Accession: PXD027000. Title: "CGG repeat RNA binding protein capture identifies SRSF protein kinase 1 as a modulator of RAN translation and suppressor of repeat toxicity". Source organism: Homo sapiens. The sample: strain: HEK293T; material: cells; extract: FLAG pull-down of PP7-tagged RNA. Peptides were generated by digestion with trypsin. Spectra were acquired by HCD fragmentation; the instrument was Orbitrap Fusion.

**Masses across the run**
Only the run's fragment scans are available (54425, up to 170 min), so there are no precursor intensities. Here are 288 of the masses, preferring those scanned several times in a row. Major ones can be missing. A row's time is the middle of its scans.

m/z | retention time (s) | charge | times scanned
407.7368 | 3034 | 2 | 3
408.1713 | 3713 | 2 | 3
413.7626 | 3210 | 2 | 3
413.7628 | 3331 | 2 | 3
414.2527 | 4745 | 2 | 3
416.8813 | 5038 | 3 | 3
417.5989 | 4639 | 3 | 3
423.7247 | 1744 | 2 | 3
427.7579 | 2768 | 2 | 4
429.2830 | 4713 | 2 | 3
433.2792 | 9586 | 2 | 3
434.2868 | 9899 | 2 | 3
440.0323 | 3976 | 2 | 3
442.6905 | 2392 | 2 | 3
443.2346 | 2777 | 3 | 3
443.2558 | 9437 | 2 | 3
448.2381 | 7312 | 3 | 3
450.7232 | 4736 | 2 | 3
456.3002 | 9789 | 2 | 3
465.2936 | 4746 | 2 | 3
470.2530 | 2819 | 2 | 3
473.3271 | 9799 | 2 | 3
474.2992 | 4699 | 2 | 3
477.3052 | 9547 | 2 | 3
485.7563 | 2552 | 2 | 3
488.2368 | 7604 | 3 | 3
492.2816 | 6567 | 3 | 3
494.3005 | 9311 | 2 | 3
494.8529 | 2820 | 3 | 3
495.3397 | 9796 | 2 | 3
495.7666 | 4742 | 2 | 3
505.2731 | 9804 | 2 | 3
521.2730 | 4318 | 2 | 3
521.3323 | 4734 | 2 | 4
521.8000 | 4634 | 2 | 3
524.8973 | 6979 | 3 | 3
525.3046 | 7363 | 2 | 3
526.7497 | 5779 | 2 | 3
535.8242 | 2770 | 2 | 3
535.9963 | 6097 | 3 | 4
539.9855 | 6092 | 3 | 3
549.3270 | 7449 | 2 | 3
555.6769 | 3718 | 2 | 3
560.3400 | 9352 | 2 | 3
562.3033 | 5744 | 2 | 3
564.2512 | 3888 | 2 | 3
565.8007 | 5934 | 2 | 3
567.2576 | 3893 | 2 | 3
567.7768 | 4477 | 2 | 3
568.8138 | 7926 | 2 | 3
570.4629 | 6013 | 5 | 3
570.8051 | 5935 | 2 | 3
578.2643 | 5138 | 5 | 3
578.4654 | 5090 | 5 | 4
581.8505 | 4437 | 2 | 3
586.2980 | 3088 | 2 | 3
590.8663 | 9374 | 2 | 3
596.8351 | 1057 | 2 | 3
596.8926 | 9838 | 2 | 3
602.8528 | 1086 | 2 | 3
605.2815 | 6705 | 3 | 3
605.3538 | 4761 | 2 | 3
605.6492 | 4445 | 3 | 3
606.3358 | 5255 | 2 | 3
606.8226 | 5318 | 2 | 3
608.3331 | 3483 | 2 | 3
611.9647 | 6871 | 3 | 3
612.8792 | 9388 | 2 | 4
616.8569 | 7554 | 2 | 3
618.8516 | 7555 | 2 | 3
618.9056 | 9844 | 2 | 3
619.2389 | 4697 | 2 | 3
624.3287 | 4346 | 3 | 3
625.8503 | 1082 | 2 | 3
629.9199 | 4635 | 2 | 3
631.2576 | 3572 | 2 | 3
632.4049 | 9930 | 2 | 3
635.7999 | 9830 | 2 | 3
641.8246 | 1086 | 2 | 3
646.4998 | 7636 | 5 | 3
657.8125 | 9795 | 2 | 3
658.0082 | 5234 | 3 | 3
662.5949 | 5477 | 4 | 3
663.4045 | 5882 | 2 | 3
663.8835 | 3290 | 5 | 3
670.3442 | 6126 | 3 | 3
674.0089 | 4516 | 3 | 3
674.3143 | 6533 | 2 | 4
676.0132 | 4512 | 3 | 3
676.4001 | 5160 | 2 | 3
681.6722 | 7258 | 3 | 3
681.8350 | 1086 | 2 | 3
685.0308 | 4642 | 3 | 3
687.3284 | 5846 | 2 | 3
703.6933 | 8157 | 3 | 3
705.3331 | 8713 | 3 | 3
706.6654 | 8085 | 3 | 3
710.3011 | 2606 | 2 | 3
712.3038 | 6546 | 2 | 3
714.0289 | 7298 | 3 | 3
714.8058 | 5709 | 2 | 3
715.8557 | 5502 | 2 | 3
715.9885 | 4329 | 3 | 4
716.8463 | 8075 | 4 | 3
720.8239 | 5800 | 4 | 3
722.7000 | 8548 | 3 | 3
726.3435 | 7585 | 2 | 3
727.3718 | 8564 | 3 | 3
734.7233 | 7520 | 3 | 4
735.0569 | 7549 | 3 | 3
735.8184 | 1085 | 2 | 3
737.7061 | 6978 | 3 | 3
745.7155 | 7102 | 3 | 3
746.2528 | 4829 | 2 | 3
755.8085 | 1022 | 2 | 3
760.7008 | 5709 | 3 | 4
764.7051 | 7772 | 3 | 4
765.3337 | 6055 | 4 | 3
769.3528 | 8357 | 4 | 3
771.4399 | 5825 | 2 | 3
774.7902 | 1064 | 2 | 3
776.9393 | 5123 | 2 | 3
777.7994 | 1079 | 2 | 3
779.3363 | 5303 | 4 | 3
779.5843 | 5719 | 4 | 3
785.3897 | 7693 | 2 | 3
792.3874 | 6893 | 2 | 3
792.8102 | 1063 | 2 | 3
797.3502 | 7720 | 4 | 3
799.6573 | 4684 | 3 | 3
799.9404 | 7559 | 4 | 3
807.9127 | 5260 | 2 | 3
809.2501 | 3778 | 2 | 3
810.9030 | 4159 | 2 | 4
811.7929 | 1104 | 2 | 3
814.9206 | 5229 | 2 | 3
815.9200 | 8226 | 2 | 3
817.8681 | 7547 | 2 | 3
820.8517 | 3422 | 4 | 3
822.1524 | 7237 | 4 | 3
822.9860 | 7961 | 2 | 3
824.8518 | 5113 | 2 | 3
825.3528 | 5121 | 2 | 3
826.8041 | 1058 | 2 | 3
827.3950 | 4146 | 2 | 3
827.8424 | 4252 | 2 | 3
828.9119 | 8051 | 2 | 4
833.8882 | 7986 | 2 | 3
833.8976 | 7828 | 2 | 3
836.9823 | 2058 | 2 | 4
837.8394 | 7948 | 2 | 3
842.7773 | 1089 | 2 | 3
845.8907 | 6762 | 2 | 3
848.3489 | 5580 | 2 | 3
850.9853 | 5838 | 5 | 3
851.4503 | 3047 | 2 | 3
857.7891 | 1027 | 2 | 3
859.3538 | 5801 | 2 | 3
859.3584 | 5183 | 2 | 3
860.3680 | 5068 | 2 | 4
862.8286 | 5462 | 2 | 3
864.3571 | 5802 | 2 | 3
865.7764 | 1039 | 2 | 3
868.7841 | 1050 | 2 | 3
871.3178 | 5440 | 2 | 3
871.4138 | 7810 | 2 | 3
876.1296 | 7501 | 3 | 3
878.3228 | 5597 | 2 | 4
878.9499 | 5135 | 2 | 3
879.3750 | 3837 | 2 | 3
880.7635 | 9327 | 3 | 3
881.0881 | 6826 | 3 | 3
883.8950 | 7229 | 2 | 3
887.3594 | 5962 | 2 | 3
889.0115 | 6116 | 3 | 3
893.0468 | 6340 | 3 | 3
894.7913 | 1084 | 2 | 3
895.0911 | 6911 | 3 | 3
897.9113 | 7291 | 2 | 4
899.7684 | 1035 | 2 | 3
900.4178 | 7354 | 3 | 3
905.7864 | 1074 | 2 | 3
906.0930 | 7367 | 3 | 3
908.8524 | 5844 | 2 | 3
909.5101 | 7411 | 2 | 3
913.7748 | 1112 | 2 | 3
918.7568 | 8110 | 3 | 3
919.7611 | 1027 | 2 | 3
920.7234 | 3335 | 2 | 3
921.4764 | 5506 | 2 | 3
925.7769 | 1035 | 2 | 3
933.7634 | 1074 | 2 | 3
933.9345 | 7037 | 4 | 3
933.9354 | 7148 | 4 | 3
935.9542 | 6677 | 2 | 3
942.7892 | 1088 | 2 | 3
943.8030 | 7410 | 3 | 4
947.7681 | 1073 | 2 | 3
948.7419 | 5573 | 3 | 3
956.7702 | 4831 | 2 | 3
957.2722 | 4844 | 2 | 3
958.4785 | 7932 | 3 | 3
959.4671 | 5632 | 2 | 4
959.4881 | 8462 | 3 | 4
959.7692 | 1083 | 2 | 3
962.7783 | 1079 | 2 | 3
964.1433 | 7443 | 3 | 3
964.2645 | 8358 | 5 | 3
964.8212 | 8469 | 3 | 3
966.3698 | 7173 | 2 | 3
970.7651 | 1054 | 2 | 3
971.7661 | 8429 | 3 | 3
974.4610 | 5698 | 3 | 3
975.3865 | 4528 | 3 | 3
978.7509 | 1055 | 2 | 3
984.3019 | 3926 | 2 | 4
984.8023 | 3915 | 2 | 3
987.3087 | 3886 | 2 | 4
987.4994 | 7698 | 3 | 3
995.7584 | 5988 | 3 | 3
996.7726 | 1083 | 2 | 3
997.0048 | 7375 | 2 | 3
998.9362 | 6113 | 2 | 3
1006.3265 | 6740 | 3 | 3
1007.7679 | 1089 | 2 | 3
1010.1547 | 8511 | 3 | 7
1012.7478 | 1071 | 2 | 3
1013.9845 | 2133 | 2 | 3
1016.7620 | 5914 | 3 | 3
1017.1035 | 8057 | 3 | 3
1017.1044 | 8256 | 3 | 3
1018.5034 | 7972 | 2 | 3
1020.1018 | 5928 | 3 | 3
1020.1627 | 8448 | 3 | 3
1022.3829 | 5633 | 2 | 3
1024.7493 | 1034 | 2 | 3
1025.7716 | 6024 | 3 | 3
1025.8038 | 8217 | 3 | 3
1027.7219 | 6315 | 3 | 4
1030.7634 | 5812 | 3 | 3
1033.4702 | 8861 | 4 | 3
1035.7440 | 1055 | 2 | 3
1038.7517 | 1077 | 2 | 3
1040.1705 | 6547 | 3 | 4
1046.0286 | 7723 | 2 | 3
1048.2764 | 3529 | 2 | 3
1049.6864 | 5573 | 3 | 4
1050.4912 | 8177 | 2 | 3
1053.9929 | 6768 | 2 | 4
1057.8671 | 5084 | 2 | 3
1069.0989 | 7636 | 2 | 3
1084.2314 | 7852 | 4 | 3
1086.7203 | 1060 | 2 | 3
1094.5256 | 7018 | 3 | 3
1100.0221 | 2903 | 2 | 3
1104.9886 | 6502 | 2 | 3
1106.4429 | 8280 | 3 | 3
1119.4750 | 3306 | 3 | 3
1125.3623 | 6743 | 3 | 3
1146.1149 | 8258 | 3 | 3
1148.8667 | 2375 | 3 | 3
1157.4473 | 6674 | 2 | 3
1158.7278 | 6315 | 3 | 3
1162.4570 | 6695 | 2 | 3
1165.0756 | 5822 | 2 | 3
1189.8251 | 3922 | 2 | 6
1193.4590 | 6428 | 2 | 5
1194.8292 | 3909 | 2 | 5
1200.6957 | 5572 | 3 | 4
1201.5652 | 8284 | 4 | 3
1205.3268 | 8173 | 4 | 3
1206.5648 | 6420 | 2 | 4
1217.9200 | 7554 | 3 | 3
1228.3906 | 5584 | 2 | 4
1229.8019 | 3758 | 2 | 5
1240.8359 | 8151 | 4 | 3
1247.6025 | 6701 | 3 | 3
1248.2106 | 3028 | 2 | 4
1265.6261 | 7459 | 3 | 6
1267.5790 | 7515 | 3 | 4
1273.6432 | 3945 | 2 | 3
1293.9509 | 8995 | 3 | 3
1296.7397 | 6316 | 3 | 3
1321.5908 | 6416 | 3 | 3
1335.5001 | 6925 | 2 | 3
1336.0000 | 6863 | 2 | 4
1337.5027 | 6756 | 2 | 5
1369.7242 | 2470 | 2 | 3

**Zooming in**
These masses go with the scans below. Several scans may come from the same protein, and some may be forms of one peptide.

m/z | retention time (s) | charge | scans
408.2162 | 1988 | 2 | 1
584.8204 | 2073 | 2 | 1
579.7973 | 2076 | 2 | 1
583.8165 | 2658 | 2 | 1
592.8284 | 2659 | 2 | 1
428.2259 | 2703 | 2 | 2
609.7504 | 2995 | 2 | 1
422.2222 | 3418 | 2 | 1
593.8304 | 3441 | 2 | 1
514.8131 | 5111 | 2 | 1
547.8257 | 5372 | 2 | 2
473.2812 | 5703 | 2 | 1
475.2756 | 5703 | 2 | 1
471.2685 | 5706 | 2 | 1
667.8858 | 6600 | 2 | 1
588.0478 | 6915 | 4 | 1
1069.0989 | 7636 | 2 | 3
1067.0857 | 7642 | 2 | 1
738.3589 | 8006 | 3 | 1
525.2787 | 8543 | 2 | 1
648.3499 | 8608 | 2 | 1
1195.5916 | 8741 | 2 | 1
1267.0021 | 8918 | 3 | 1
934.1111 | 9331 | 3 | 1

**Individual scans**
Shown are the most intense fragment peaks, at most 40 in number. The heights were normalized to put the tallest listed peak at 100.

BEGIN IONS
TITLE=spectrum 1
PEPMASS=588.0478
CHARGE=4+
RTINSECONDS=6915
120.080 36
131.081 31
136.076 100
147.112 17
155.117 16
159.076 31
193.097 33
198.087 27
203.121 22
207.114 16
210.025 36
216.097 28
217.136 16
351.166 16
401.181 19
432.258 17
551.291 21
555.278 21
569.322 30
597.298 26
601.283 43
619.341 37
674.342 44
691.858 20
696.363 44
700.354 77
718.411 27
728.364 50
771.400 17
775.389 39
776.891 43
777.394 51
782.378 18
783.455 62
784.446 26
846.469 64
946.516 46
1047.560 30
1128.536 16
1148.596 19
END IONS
Possible identities: {"K[+8.0142]YWDVPPPGFEHITPMQYK[+8.0142]": "very likely, 90%"}
Fragment ions:
Imm-F: 120.08
Imm-Y: 136.08
internal WDV: 401.18
b4+: 601.28
y5+: 674.34
b5+: 700.35
y12++: 728.36
y6+: 775.39
y13++: 776.89
y13++ M+1: 777.39

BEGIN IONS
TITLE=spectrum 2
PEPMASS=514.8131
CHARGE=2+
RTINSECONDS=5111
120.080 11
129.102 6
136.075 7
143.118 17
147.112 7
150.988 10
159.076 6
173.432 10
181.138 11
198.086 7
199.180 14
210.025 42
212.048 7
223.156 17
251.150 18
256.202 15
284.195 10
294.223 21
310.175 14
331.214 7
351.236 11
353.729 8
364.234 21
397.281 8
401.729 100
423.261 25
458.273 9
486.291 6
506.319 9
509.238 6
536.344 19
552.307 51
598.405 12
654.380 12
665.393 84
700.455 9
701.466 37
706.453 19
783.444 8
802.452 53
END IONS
Possible identities: {"LLHIEELR[+6.0201]": "near certain, 99%"}
Fragment ions:
y1+: 181.14
a2+: 199.18
internal LH-CO: 223.16
internal LH: 251.15
y2+: 294.22
b3+: 364.23
y6++: 401.73
y3+: 423.26
y7++: 458.27
internal HIEE: 509.24
y4+: 552.31
y5+: 665.39
y6+: 802.45

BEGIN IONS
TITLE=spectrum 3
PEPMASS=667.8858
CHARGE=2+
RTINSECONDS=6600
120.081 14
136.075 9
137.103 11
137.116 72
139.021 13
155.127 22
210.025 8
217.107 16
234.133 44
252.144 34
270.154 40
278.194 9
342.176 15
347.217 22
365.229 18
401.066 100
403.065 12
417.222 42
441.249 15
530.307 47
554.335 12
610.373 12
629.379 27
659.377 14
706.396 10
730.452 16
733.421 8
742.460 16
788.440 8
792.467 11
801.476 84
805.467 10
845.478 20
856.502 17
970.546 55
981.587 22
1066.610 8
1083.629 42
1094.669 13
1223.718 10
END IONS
Possible identities: {"DK[+8.0142]LNNLVLFDK[+8.0142]": "near certain, 99%"}
Fragment ions:
Imm-F: 120.08
y1-H2O+: 137.12
y1+: 155.13
b2-H2O+: 234.13
b2+: 252.14
y2+: 270.15
internal LNN: 342.18
b3-H2O+: 347.22
b3+: 365.23
y3+: 417.22
internal NNLV: 441.25
y4+: 530.31
y10++: 610.37
y5+: 629.38
prec-NH3++: 659.38
b6+: 706.40
y6+: 742.46
b7-NH3+: 788.44
b7+: 805.47
y7+: 856.50
y8+: 970.55
y9-NH3+: 1066.61
y9+: 1083.63

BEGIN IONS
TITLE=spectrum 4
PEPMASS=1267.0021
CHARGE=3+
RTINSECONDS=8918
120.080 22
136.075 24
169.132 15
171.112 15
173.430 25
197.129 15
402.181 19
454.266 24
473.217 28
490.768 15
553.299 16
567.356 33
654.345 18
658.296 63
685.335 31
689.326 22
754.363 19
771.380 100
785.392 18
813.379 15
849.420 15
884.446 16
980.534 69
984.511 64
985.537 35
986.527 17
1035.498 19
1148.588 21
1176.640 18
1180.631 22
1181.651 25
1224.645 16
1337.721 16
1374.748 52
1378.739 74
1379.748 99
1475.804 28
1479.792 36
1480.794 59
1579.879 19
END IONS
Possible identities: {"AMQAAGQIPATALLPTMTPDGLAVTPTPVPVVGSQMTR[+10.0083]": "very likely, 90%"}
Fragment ions:
b4+: 402.18
internal PATAL: 454.27
b5+: 473.22
internal PDGLAV: 553.30
b7+: 658.30
y6+: 689.33
b8-NH3+: 754.36
b8+: 771.38
y9+: 984.51
y11+: 1180.63
b13+: 1224.65
b14+: 1337.72
y13+: 1378.74
y13+ M+1: 1379.75
y14+: 1479.79
y14+ M+1: 1480.79

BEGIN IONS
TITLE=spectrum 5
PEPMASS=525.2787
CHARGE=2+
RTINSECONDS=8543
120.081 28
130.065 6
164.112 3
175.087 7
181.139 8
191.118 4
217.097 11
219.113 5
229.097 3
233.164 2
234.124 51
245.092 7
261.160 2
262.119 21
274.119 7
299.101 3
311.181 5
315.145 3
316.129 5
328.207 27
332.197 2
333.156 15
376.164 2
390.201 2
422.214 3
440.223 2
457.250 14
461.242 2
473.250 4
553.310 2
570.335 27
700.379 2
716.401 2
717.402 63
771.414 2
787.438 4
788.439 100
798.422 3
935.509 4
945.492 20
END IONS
Possible identities: {"NFAFLEFR[+6.0201]": "near certain, 99%"}
Fragment ions:
Imm-F: 120.08
y1-NH3+: 164.11
y1+: 181.14
internal FA-CO: 191.12
internal FA: 219.11
internal FL-CO: 233.16
a2+: 234.12
b2-NH3+: 245.09
internal FL: 261.16
b2+: 262.12
y2-NH3+: 311.18
b3-H2O+: 315.15
b3-NH3+: 316.13
y2+: 328.21
internal AFL: 332.20
b3+: 333.16
internal FLE: 390.20
y3-NH3+: 440.22
y3+: 457.25
internal AFLE: 461.24
y4-NH3+: 553.31
y4+: 570.34
y5-NH3+: 700.38
y5+: 717.40
y6-NH3+: 771.41
y6+: 788.44
y7+: 935.51

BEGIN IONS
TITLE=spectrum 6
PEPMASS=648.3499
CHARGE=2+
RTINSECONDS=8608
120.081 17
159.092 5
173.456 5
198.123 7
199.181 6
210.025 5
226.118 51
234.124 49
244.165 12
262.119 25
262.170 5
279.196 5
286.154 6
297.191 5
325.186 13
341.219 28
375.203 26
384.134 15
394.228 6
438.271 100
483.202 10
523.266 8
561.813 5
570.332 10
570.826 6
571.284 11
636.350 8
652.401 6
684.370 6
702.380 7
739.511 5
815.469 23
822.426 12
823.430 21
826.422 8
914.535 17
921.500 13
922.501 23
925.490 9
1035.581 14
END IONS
Possible identities: {"NFIVWLEDQK[+4.0251]": "near certain, 99%"}
Fragment ions:
Imm-F: 120.08
Imm-W: 159.09
a2+: 234.12
b2+: 262.12
y2-NH3+: 262.17
y2+: 279.20
b3+: 375.20
y3+: 394.23
y4+: 523.27
y5+: 636.35
y6+: 822.43
y7+: 921.50

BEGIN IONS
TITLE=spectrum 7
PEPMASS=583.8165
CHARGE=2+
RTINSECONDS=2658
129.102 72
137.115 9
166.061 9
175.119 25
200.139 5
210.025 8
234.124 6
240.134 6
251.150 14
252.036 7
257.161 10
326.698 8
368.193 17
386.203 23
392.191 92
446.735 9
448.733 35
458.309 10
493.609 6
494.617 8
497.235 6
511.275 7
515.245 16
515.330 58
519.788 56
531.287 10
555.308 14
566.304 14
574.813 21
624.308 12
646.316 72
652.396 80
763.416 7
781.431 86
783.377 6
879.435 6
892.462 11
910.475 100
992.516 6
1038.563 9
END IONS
Possible identities: {"GAKEEHGGLIR": "near certain, 99%"}
Fragment ions:
y1+: 175.12
internal AK: 200.14
b3-NH3+: 240.13
b3+: 257.16
y6++: 326.70
b4-H2O+: 368.19
b4+: 386.20
y8-H2O++: 446.74
y4+: 458.31
b5-H2O+: 497.24
y9-NH3++: 511.28
b5+: 515.25
y5+: 515.33
y9++: 519.79
y10++: 555.31
prec-H2O++: 574.81
y7-H2O+: 763.42
y7+: 781.43
b9+: 879.44
y8-H2O+: 892.46
y8+: 910.48
b10+: 992.52
y9+: 1038.56

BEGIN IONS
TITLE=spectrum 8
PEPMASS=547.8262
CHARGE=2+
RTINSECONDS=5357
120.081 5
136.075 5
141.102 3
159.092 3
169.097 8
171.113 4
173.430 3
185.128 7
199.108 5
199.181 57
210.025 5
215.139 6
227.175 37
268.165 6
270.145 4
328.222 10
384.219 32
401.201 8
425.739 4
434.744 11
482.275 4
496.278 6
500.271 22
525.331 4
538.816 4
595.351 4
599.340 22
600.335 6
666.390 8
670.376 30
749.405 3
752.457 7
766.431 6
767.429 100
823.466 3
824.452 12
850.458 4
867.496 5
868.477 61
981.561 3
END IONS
Possible identities: {"LITPAVVSER[+10.0083]": "near certain, 99%"}
Fragment ions:
internal PA-CO: 141.10
internal PA: 169.10
internal AV: 171.11
y1+: 185.13
internal TP: 199.11
a2+: 199.18
internal IT: 215.14
b2+: 227.18
internal PAV: 268.17
internal TPA: 270.15
b3+: 328.22
y7++: 384.22
y3+: 401.20
y8-H2O++: 425.74
y8++: 434.74
y9-H2O++: 482.28
y4+: 500.27
prec-H2O++: 538.82
y5+: 599.34
y6+: 670.38
y7+: 767.43
y8-H2O+: 850.46
y8+: 868.48
y9+: 981.56

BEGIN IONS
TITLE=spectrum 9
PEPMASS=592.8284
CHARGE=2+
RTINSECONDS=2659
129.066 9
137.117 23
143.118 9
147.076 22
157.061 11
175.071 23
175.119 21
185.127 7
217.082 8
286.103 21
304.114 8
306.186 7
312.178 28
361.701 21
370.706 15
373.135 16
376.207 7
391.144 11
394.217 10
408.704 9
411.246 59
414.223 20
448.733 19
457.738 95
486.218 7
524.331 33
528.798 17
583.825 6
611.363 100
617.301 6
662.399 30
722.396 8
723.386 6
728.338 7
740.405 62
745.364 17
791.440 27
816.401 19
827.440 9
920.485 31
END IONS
Possible identities: {"GAK[+8.0142]EEHGGLIR[+10.0083]": "near certain, 99%"}
Fragment ions:
b2+: 129.07
y1+: 185.13
b4-H2O+: 376.21
b4+: 394.22
y9++: 528.80
prec-H2O++: 583.83
y6+: 662.40
y7+: 791.44
y8+: 920.49

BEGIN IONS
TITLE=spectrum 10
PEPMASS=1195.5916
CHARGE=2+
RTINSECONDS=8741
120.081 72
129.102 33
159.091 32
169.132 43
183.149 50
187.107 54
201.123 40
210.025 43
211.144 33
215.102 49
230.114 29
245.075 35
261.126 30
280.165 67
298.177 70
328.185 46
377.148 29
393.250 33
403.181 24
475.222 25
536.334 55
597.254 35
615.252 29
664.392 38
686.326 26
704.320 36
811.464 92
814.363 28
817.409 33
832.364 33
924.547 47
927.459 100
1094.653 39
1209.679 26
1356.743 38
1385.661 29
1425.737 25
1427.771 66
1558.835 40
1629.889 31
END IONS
Possible identities: {"SVDETTQAMAFDGIIFQGQSLK[+4.0251]": "near certain, 98%"}
Fragment ions:
Imm-F: 120.08
b2+: 187.11
internal SL: 201.12
internal VD: 215.10
internal TQ: 230.11
internal DE: 245.08
y5+: 536.33
b6-H2O+: 615.25
y6+: 664.39
y7+: 811.46
b8-H2O+: 814.36
b8+: 832.36
y8+: 924.55
y10+: 1094.65
y11+: 1209.68
y12+: 1356.74
y13+: 1427.77
y14+: 1558.84
y15+: 1629.89

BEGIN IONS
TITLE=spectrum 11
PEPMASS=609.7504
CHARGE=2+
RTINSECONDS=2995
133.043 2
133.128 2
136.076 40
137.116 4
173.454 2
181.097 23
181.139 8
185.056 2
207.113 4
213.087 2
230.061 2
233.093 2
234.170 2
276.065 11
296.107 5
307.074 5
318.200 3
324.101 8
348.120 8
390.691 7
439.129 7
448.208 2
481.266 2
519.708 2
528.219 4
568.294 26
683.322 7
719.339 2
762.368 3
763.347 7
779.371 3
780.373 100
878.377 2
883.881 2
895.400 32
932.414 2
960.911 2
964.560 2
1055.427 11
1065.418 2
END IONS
Possible identities: {"YC[+57.0215]DPDSYHR[+6.0201]": "near certain, 99%"}
Fragment ions:
Imm-C(cam): 133.04
Imm-Y: 136.08
y1+: 181.14
internal DP: 213.09
internal C[+57.0215]D: 276.07
a2+: 296.11
y2+: 318.20
b2+: 324.10
y6++: 390.69
b3+: 439.13
y7++: 448.21
y3+: 481.27
y8-NH3++: 519.71
y8++: 528.22
y4+: 568.29
y5+: 683.32
y6-H2O+: 762.37
y6-NH3+: 763.35
y6+: 780.37
y7-NH3+: 878.38
y7+: 895.40
y8+: 1055.43

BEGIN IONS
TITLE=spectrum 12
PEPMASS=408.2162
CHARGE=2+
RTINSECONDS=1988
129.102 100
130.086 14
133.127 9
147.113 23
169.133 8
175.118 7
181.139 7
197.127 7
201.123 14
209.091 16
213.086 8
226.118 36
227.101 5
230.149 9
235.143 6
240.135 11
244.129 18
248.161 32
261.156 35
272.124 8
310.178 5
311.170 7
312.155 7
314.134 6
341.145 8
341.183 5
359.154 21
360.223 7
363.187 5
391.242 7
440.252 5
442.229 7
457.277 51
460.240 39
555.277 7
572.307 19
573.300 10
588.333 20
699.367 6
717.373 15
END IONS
Possible identities: {"DKDPVNK": "near certain, 99%"}
Fragment ions:
y1-H2O+: 129.10
y1-NH3+: 130.09
y1+: 147.11
b2-H2O+: 226.12
b2-NH3+: 227.10
b2+: 244.13
y2+: 261.16
internal PVN: 311.17
internal DPV: 312.16
b3-H2O+: 341.15
internal KDP: 341.18
b3+: 359.15
y3+: 360.22
y4-NH3+: 440.25
y4+: 457.28
b5+: 555.28
y5+: 572.31

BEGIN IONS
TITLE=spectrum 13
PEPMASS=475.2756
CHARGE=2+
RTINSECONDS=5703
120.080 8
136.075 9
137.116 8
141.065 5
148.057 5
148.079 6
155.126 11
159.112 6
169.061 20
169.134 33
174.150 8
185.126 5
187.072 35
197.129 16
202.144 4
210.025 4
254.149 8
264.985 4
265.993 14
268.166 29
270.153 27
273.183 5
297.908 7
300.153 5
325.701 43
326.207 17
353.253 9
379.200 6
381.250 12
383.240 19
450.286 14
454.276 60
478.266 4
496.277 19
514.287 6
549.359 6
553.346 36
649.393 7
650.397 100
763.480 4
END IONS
Possible identities: {"EGLPVALDK[+8.0142]": "near certain, 99%"}
Fragment ions:
y1-H2O+: 137.12
y1+: 155.13
b2-H2O+: 169.06
internal PV-CO: 169.13
b2+: 187.07
internal PV: 197.13
y5-H2O++: 268.17
y2+: 270.15
b3+: 300.15
y6++: 325.70
b4-H2O+: 379.20
internal LPVA: 381.25
y3+: 383.24
y4+: 454.28
b5-H2O+: 478.27
b5+: 496.28
y5+: 553.35
y6+: 650.40
y7+: 763.48

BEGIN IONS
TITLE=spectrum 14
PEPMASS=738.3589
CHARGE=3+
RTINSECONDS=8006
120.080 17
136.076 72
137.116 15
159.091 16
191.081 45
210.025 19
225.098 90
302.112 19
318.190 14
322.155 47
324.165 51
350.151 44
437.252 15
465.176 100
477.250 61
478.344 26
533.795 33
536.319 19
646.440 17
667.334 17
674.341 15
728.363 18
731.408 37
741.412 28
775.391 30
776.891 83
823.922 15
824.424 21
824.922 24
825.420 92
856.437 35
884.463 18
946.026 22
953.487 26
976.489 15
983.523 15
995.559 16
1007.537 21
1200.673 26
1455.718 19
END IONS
Relative to scan 1, the neutral mass is about 136.11 Da lighter. The peaks in common include scan 1's y5+, y6+, y12++ and y13++. Moved by the same mass: that scan's b4+ to 465.18 (b3+ here).
Possible identities: {"YWDVPPPGFEHITPMQYK[+8.0142]": "very likely, 90%"}
Fragment ions:
Imm-F: 120.08
Imm-Y: 136.08
y1-H2O+: 137.12
Imm-W: 159.09
internal WD: 302.11
y2+: 318.19
a2+: 322.16
b2+: 350.15
b3+: 465.18
y5+: 674.34
y12++: 728.36
y6+: 775.39
y13++: 776.89
y14++: 825.42
y12+: 1455.72

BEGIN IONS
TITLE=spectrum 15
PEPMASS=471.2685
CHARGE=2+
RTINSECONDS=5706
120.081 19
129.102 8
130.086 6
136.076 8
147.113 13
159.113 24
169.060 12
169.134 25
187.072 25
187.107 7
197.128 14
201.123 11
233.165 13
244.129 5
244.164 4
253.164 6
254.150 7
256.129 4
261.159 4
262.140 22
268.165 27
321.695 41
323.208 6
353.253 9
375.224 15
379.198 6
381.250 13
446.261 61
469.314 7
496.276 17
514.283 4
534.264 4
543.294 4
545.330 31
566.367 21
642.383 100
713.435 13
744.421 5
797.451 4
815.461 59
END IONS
Against scan 13, the neutral mass is about 8.01 Da lighter. Recurring here: scan 13's b2+ and b5+. Shifted by that mass: that scan's y1+ to 147.11, y2+ to 262.14, y3+ to 375.22, y4+ to 446.26, y5+ to 545.33.
Possible identities: {"EGLPVALDK": "near certain, 99%"}
Fragment ions:
y1-H2O+: 129.10
y1-NH3+: 130.09
y1+: 147.11
b2-H2O+: 169.06
internal PV-CO: 169.13
b2+: 187.07
internal PV: 197.13
y2-H2O+: 244.13
y2+: 262.14
internal GLP: 268.17
y6++: 321.70
y3+: 375.22
b4-H2O+: 379.20
internal LPVA: 381.25
y4+: 446.26
b5+: 496.28
y5+: 545.33
y6+: 642.38

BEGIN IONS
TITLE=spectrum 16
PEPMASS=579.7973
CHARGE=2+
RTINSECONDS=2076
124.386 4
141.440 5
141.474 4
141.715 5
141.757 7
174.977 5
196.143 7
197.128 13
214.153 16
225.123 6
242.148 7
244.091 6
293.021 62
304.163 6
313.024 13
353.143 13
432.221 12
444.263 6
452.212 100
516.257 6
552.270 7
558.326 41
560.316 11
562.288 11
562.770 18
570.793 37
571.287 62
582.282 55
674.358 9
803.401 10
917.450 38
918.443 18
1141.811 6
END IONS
Possible identities: {"QLNENKQER": "near certain, 99%"}
Fragment ions:
a2+: 214.15
b2-NH3+: 225.12
b2+: 242.15
y2+: 304.16
y3+: 432.22
y4+: 560.32
prec-H2O++: 570.79
prec-NH3++: 571.29
y5+: 674.36
y6+: 803.40
y7+: 917.45

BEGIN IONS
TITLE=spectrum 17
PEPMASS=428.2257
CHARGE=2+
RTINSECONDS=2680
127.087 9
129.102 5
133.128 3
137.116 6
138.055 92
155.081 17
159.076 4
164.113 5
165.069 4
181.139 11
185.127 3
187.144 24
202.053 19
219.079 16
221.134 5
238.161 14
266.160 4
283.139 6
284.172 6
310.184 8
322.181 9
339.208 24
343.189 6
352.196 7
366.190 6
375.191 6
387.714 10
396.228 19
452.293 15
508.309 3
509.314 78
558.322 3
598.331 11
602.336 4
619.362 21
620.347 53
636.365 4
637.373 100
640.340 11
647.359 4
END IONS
Possible identities: {"AM[+15.9949]QGLTGR[+6.0201]": "near certain, 99%"}
Fragment ions:
b2-CH4SO+: 155.08
internal TG: 159.08
y1-NH3+: 164.11
y1+: 181.14
b2+: 219.08
y2-NH3+: 221.13
y2+: 238.16
b3-CH4SO+: 283.14
y6-H2O++: 310.18
y3-NH3+: 322.18
y3+: 339.21
prec-CH4SO++: 396.23
y4+: 452.29
y5+: 509.31
y6-H2O+: 619.36
y6-NH3+: 620.35
y6+: 637.37

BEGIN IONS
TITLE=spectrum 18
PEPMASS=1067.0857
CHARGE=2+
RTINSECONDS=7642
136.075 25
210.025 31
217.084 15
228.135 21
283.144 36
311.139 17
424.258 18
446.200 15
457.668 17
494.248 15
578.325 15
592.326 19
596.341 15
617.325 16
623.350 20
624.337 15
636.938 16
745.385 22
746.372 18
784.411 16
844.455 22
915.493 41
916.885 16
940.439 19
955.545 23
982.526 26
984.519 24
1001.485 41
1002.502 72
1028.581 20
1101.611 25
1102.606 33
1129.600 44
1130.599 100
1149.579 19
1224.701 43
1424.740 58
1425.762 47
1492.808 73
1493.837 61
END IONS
Possible identities: {"LGGLTQAPGNPVLAVQINQDK": "very likely, 90%"}
Fragment ions:
b3+: 228.14
b5-H2O+: 424.26
y5+: 617.33
b7-H2O+: 623.35
b7-NH3+: 624.34
y6+: 745.39
y7+: 844.46
y8+: 915.49
y9+: 1028.58
y11+: 1224.70
y14+: 1492.81

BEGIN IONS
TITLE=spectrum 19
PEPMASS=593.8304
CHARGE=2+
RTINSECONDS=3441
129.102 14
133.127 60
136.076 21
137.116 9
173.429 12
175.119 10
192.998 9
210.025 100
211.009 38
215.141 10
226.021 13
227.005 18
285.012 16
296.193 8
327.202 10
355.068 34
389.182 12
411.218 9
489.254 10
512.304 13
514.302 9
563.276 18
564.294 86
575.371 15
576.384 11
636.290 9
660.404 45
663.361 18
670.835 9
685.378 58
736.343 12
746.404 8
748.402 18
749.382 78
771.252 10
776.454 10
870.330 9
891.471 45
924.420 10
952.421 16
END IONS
Possible identities: {"YK[+4.0251]DLVPDNSK[+4.0251]": "near certain, 99%"}
Fragment ions:
y1-H2O+: 133.13
Imm-Y: 136.08
b2+: 296.19
b3+: 411.22
y9++: 512.30
y5+: 564.29
y6+: 663.36
y7+: 776.45
y8+: 891.47

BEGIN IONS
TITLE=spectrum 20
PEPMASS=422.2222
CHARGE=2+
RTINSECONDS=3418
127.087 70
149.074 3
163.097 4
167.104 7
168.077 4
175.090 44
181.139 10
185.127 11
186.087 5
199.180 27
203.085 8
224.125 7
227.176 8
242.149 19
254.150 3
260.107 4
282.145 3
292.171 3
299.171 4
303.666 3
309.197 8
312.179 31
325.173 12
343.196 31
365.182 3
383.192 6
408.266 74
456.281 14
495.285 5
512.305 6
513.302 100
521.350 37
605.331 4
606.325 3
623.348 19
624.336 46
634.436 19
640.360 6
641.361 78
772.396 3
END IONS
Possible identities: {"AMQGLTGR[+10.0083]": "near certain, 99%"}
Fragment ions:
a2+: 175.09
y1+: 185.13
internal QG: 186.09
b2+: 203.09
y2+: 242.15
internal MQ: 260.11
internal QGL: 299.17
y6-H2O++: 312.18
y3+: 343.20
y4+: 456.28
y5+: 513.30
y6-H2O+: 623.35
y6-NH3+: 624.34
y6+: 641.36
y7+: 772.40

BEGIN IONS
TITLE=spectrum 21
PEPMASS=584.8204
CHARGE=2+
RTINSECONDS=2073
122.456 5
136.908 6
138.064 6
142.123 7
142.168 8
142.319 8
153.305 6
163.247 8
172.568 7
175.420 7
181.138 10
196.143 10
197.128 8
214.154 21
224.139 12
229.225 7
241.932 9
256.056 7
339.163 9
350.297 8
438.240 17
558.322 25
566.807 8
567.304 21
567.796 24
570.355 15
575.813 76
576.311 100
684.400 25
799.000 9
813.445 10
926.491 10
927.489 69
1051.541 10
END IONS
Against scan 16, this peptide measures about 10.05 Da heavier. Shifted by that mass: scan 16's y4+ to 570.36, y5+ to 684.40, y6+ to 813.45, y7+ to 927.49.
Possible identities: {"QLNENK[+4.0251]QER[+6.0201]": "near certain, 99%"}
Fragment ions:
y1+: 181.14
a2+: 214.15
b2-H2O+: 224.14
b3-NH3+: 339.16
y3+: 438.24
y4+: 570.36
prec-H2O++: 575.81
prec-NH3++: 576.31
y5+: 684.40
y6+: 813.45
y7+: 927.49

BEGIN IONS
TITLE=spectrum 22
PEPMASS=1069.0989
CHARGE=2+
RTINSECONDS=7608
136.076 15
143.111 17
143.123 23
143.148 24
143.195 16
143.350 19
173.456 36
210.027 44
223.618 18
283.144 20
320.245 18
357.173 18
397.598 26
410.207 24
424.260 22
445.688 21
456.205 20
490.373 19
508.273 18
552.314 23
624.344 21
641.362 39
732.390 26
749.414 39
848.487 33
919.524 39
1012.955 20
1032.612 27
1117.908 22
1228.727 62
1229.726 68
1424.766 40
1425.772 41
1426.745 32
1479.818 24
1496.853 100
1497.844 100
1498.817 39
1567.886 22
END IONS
Relative to scan 18, this peptide measures about 4.03 Da heavier. Shifted by that mass: scan 18's y6+ to 749.41, y7+ to 848.49, y8+ to 919.52, y9+ to 1032.61, y11+ to 1228.73.
Possible identities: {"LGGLTQAPGNPVLAVQINQDK[+4.0251]": "very likely, 90%"}
Fragment ions:
b5-H2O+: 424.26
y4+: 508.27
b6-H2O+: 552.31
b7-NH3+: 624.34
b7+: 641.36
y6-NH3+: 732.39
y6+: 749.41
y7+: 848.49
y8+: 919.52
y9+: 1032.61
y11+: 1228.73
y11+ M+1: 1229.73
y14-NH3+: 1479.82
y14+: 1496.85
y14+ M+1: 1497.84
y15+: 1567.89

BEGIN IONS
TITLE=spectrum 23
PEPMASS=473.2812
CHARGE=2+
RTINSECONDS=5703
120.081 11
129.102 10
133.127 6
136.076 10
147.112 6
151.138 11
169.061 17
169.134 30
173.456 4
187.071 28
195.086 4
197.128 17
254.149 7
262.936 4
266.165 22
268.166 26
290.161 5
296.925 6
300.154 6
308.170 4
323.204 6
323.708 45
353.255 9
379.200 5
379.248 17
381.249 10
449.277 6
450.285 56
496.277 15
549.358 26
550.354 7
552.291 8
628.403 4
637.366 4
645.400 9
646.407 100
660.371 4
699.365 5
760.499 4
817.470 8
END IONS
Relative to scan 15, this peptide measures about 4.03 Da heavier. Recurring here: scan 15's b2+ and b5+. Shifted by that mass: that scan's y1+ to 151.14, y2+ to 266.17, y3+ to 379.25, y4+ to 450.29, y5+ to 549.36.
Possible identities: {"EGLPVALDK[+4.0251]": "near certain, 99%"}
Fragment ions:
y1-H2O+: 133.13
y1+: 151.14
b2-H2O+: 169.06
internal PV-CO: 169.13
b2+: 187.07
internal PV: 197.13
y2+: 266.17
internal GLP: 268.17
b3+: 300.15
y6++: 323.71
b4-H2O+: 379.20
y3+: 379.25
internal LPVA: 381.25
y4+: 450.29
b5+: 496.28
y5+: 549.36
y6-H2O+: 628.40
y6+: 646.41

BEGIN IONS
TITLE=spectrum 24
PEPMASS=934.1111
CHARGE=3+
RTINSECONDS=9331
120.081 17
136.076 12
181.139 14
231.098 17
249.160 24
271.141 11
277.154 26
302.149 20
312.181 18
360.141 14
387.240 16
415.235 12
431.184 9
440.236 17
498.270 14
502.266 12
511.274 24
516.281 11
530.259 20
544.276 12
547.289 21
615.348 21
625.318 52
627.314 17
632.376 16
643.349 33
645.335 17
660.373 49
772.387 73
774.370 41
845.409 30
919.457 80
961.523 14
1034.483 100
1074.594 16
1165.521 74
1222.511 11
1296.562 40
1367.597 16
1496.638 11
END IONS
Possible identities: {"LYVGNIPFGITEEAMMDFFNAQMR[+6.0201]": "near certain, 99%"}
Fragment ions:
Imm-F: 120.08
Imm-Y: 136.08
y1+: 181.14
internal TE: 231.10
a2+: 249.16
internal VGN: 271.14
b2+: 277.15
internal PFG: 302.15
y2+: 312.18
internal TEE: 360.14
b4-H2O+: 415.24
y3+: 440.24
y4+: 511.27
internal PFGIT: 516.28
b5-NH3+: 530.26
b5+: 547.29
y5+: 625.32
a6+: 632.38
b6-NH3+: 643.35
b6+: 660.37
y6+: 772.39
y7+: 919.46
b9+: 961.52
y8+: 1034.48
b10+: 1074.59
y9+: 1165.52
y10+: 1296.56
y11+: 1367.60
y12+: 1496.64

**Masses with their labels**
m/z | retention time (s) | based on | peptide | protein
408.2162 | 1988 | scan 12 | DKDPVNK | RPS25
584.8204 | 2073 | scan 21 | QLNENK[+4.0251]QER[+6.0201] | U2AF2
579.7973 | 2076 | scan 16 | QLNENKQER | U2AF2
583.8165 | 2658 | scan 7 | GAKEEHGGLIR | U2AF2
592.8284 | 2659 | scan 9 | GAK[+8.0142]EEHGGLIR[+10.0083] | U2AF2
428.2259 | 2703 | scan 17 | AM[+15.9949]QGLTGR[+6.0201] | U2AF2
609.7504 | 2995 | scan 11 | YC[+57.0215]DPDSYHR[+6.0201] | U2AF2
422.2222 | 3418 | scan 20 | AMQGLTGR[+10.0083] | U2AF2
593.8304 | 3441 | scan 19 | YK[+4.0251]DLVPDNSK[+4.0251] | RTRAF
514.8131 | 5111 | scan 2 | LLHIEELR[+6.0201] | RTRAF
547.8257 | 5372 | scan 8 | LITPAVVSER[+10.0083] | RPS25
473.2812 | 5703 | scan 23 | EGLPVALDK[+4.0251] | RTRAF
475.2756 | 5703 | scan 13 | EGLPVALDK[+8.0142] | RTRAF
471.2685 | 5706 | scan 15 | EGLPVALDK | RTRAF
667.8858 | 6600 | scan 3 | DK[+8.0142]LNNLVLFDK[+8.0142] | RPS25
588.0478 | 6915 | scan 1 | K[+8.0142]YWDVPPPGFEHITPMQYK[+8.0142] | U2AF2
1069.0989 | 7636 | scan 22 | LGGLTQAPGNPVLAVQINQDK[+4.0251] | U2AF2
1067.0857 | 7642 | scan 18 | LGGLTQAPGNPVLAVQINQDK | U2AF2
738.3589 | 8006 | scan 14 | YWDVPPPGFEHITPMQYK[+8.0142] | U2AF2
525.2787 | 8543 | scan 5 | NFAFLEFR[+6.0201] | U2AF2
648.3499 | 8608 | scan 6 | NFIVWLEDQK[+4.0251] | RTRAF
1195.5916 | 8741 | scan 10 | SVDETTQAMAFDGIIFQGQSLK[+4.0251] | U2AF2
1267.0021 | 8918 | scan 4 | AMQAAGQIPATALLPTMTPDGLAVTPTPVPVVGSQMTR[+10.0083] | U2AF2
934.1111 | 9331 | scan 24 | LYVGNIPFGITEEAMMDFFNAQMR[+6.0201] | U2AF2

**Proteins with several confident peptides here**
- Scans 1, 4, 5, 7, 9, 10, 11, 14, 16, 17, 18, 20, 21, 22 and 24: 11 peptides of Splicing factor U2AF 65 kDa subunit (U2AF2, P26368). These scans cover residues 10-18, 68-78, 90-146, 151-225, 445-452 and 463-471 of its 475 residues.
- Scans 2, 6, 13, 15, 19 and 23: 4 peptides of RNA transcription, translation and transport factor protein (RTRAF, Q9Y224). These scans cover residues 27-36, 99-108, 177-185 and 206-213 of its 244 residues.
- Scans 3, 8 and 12: 3 peptides of Small ribosomal subunit protein eS25 (RPS25, P62851). These scans cover residues 19-25, 42-52 and 67-76 of its 125 residues.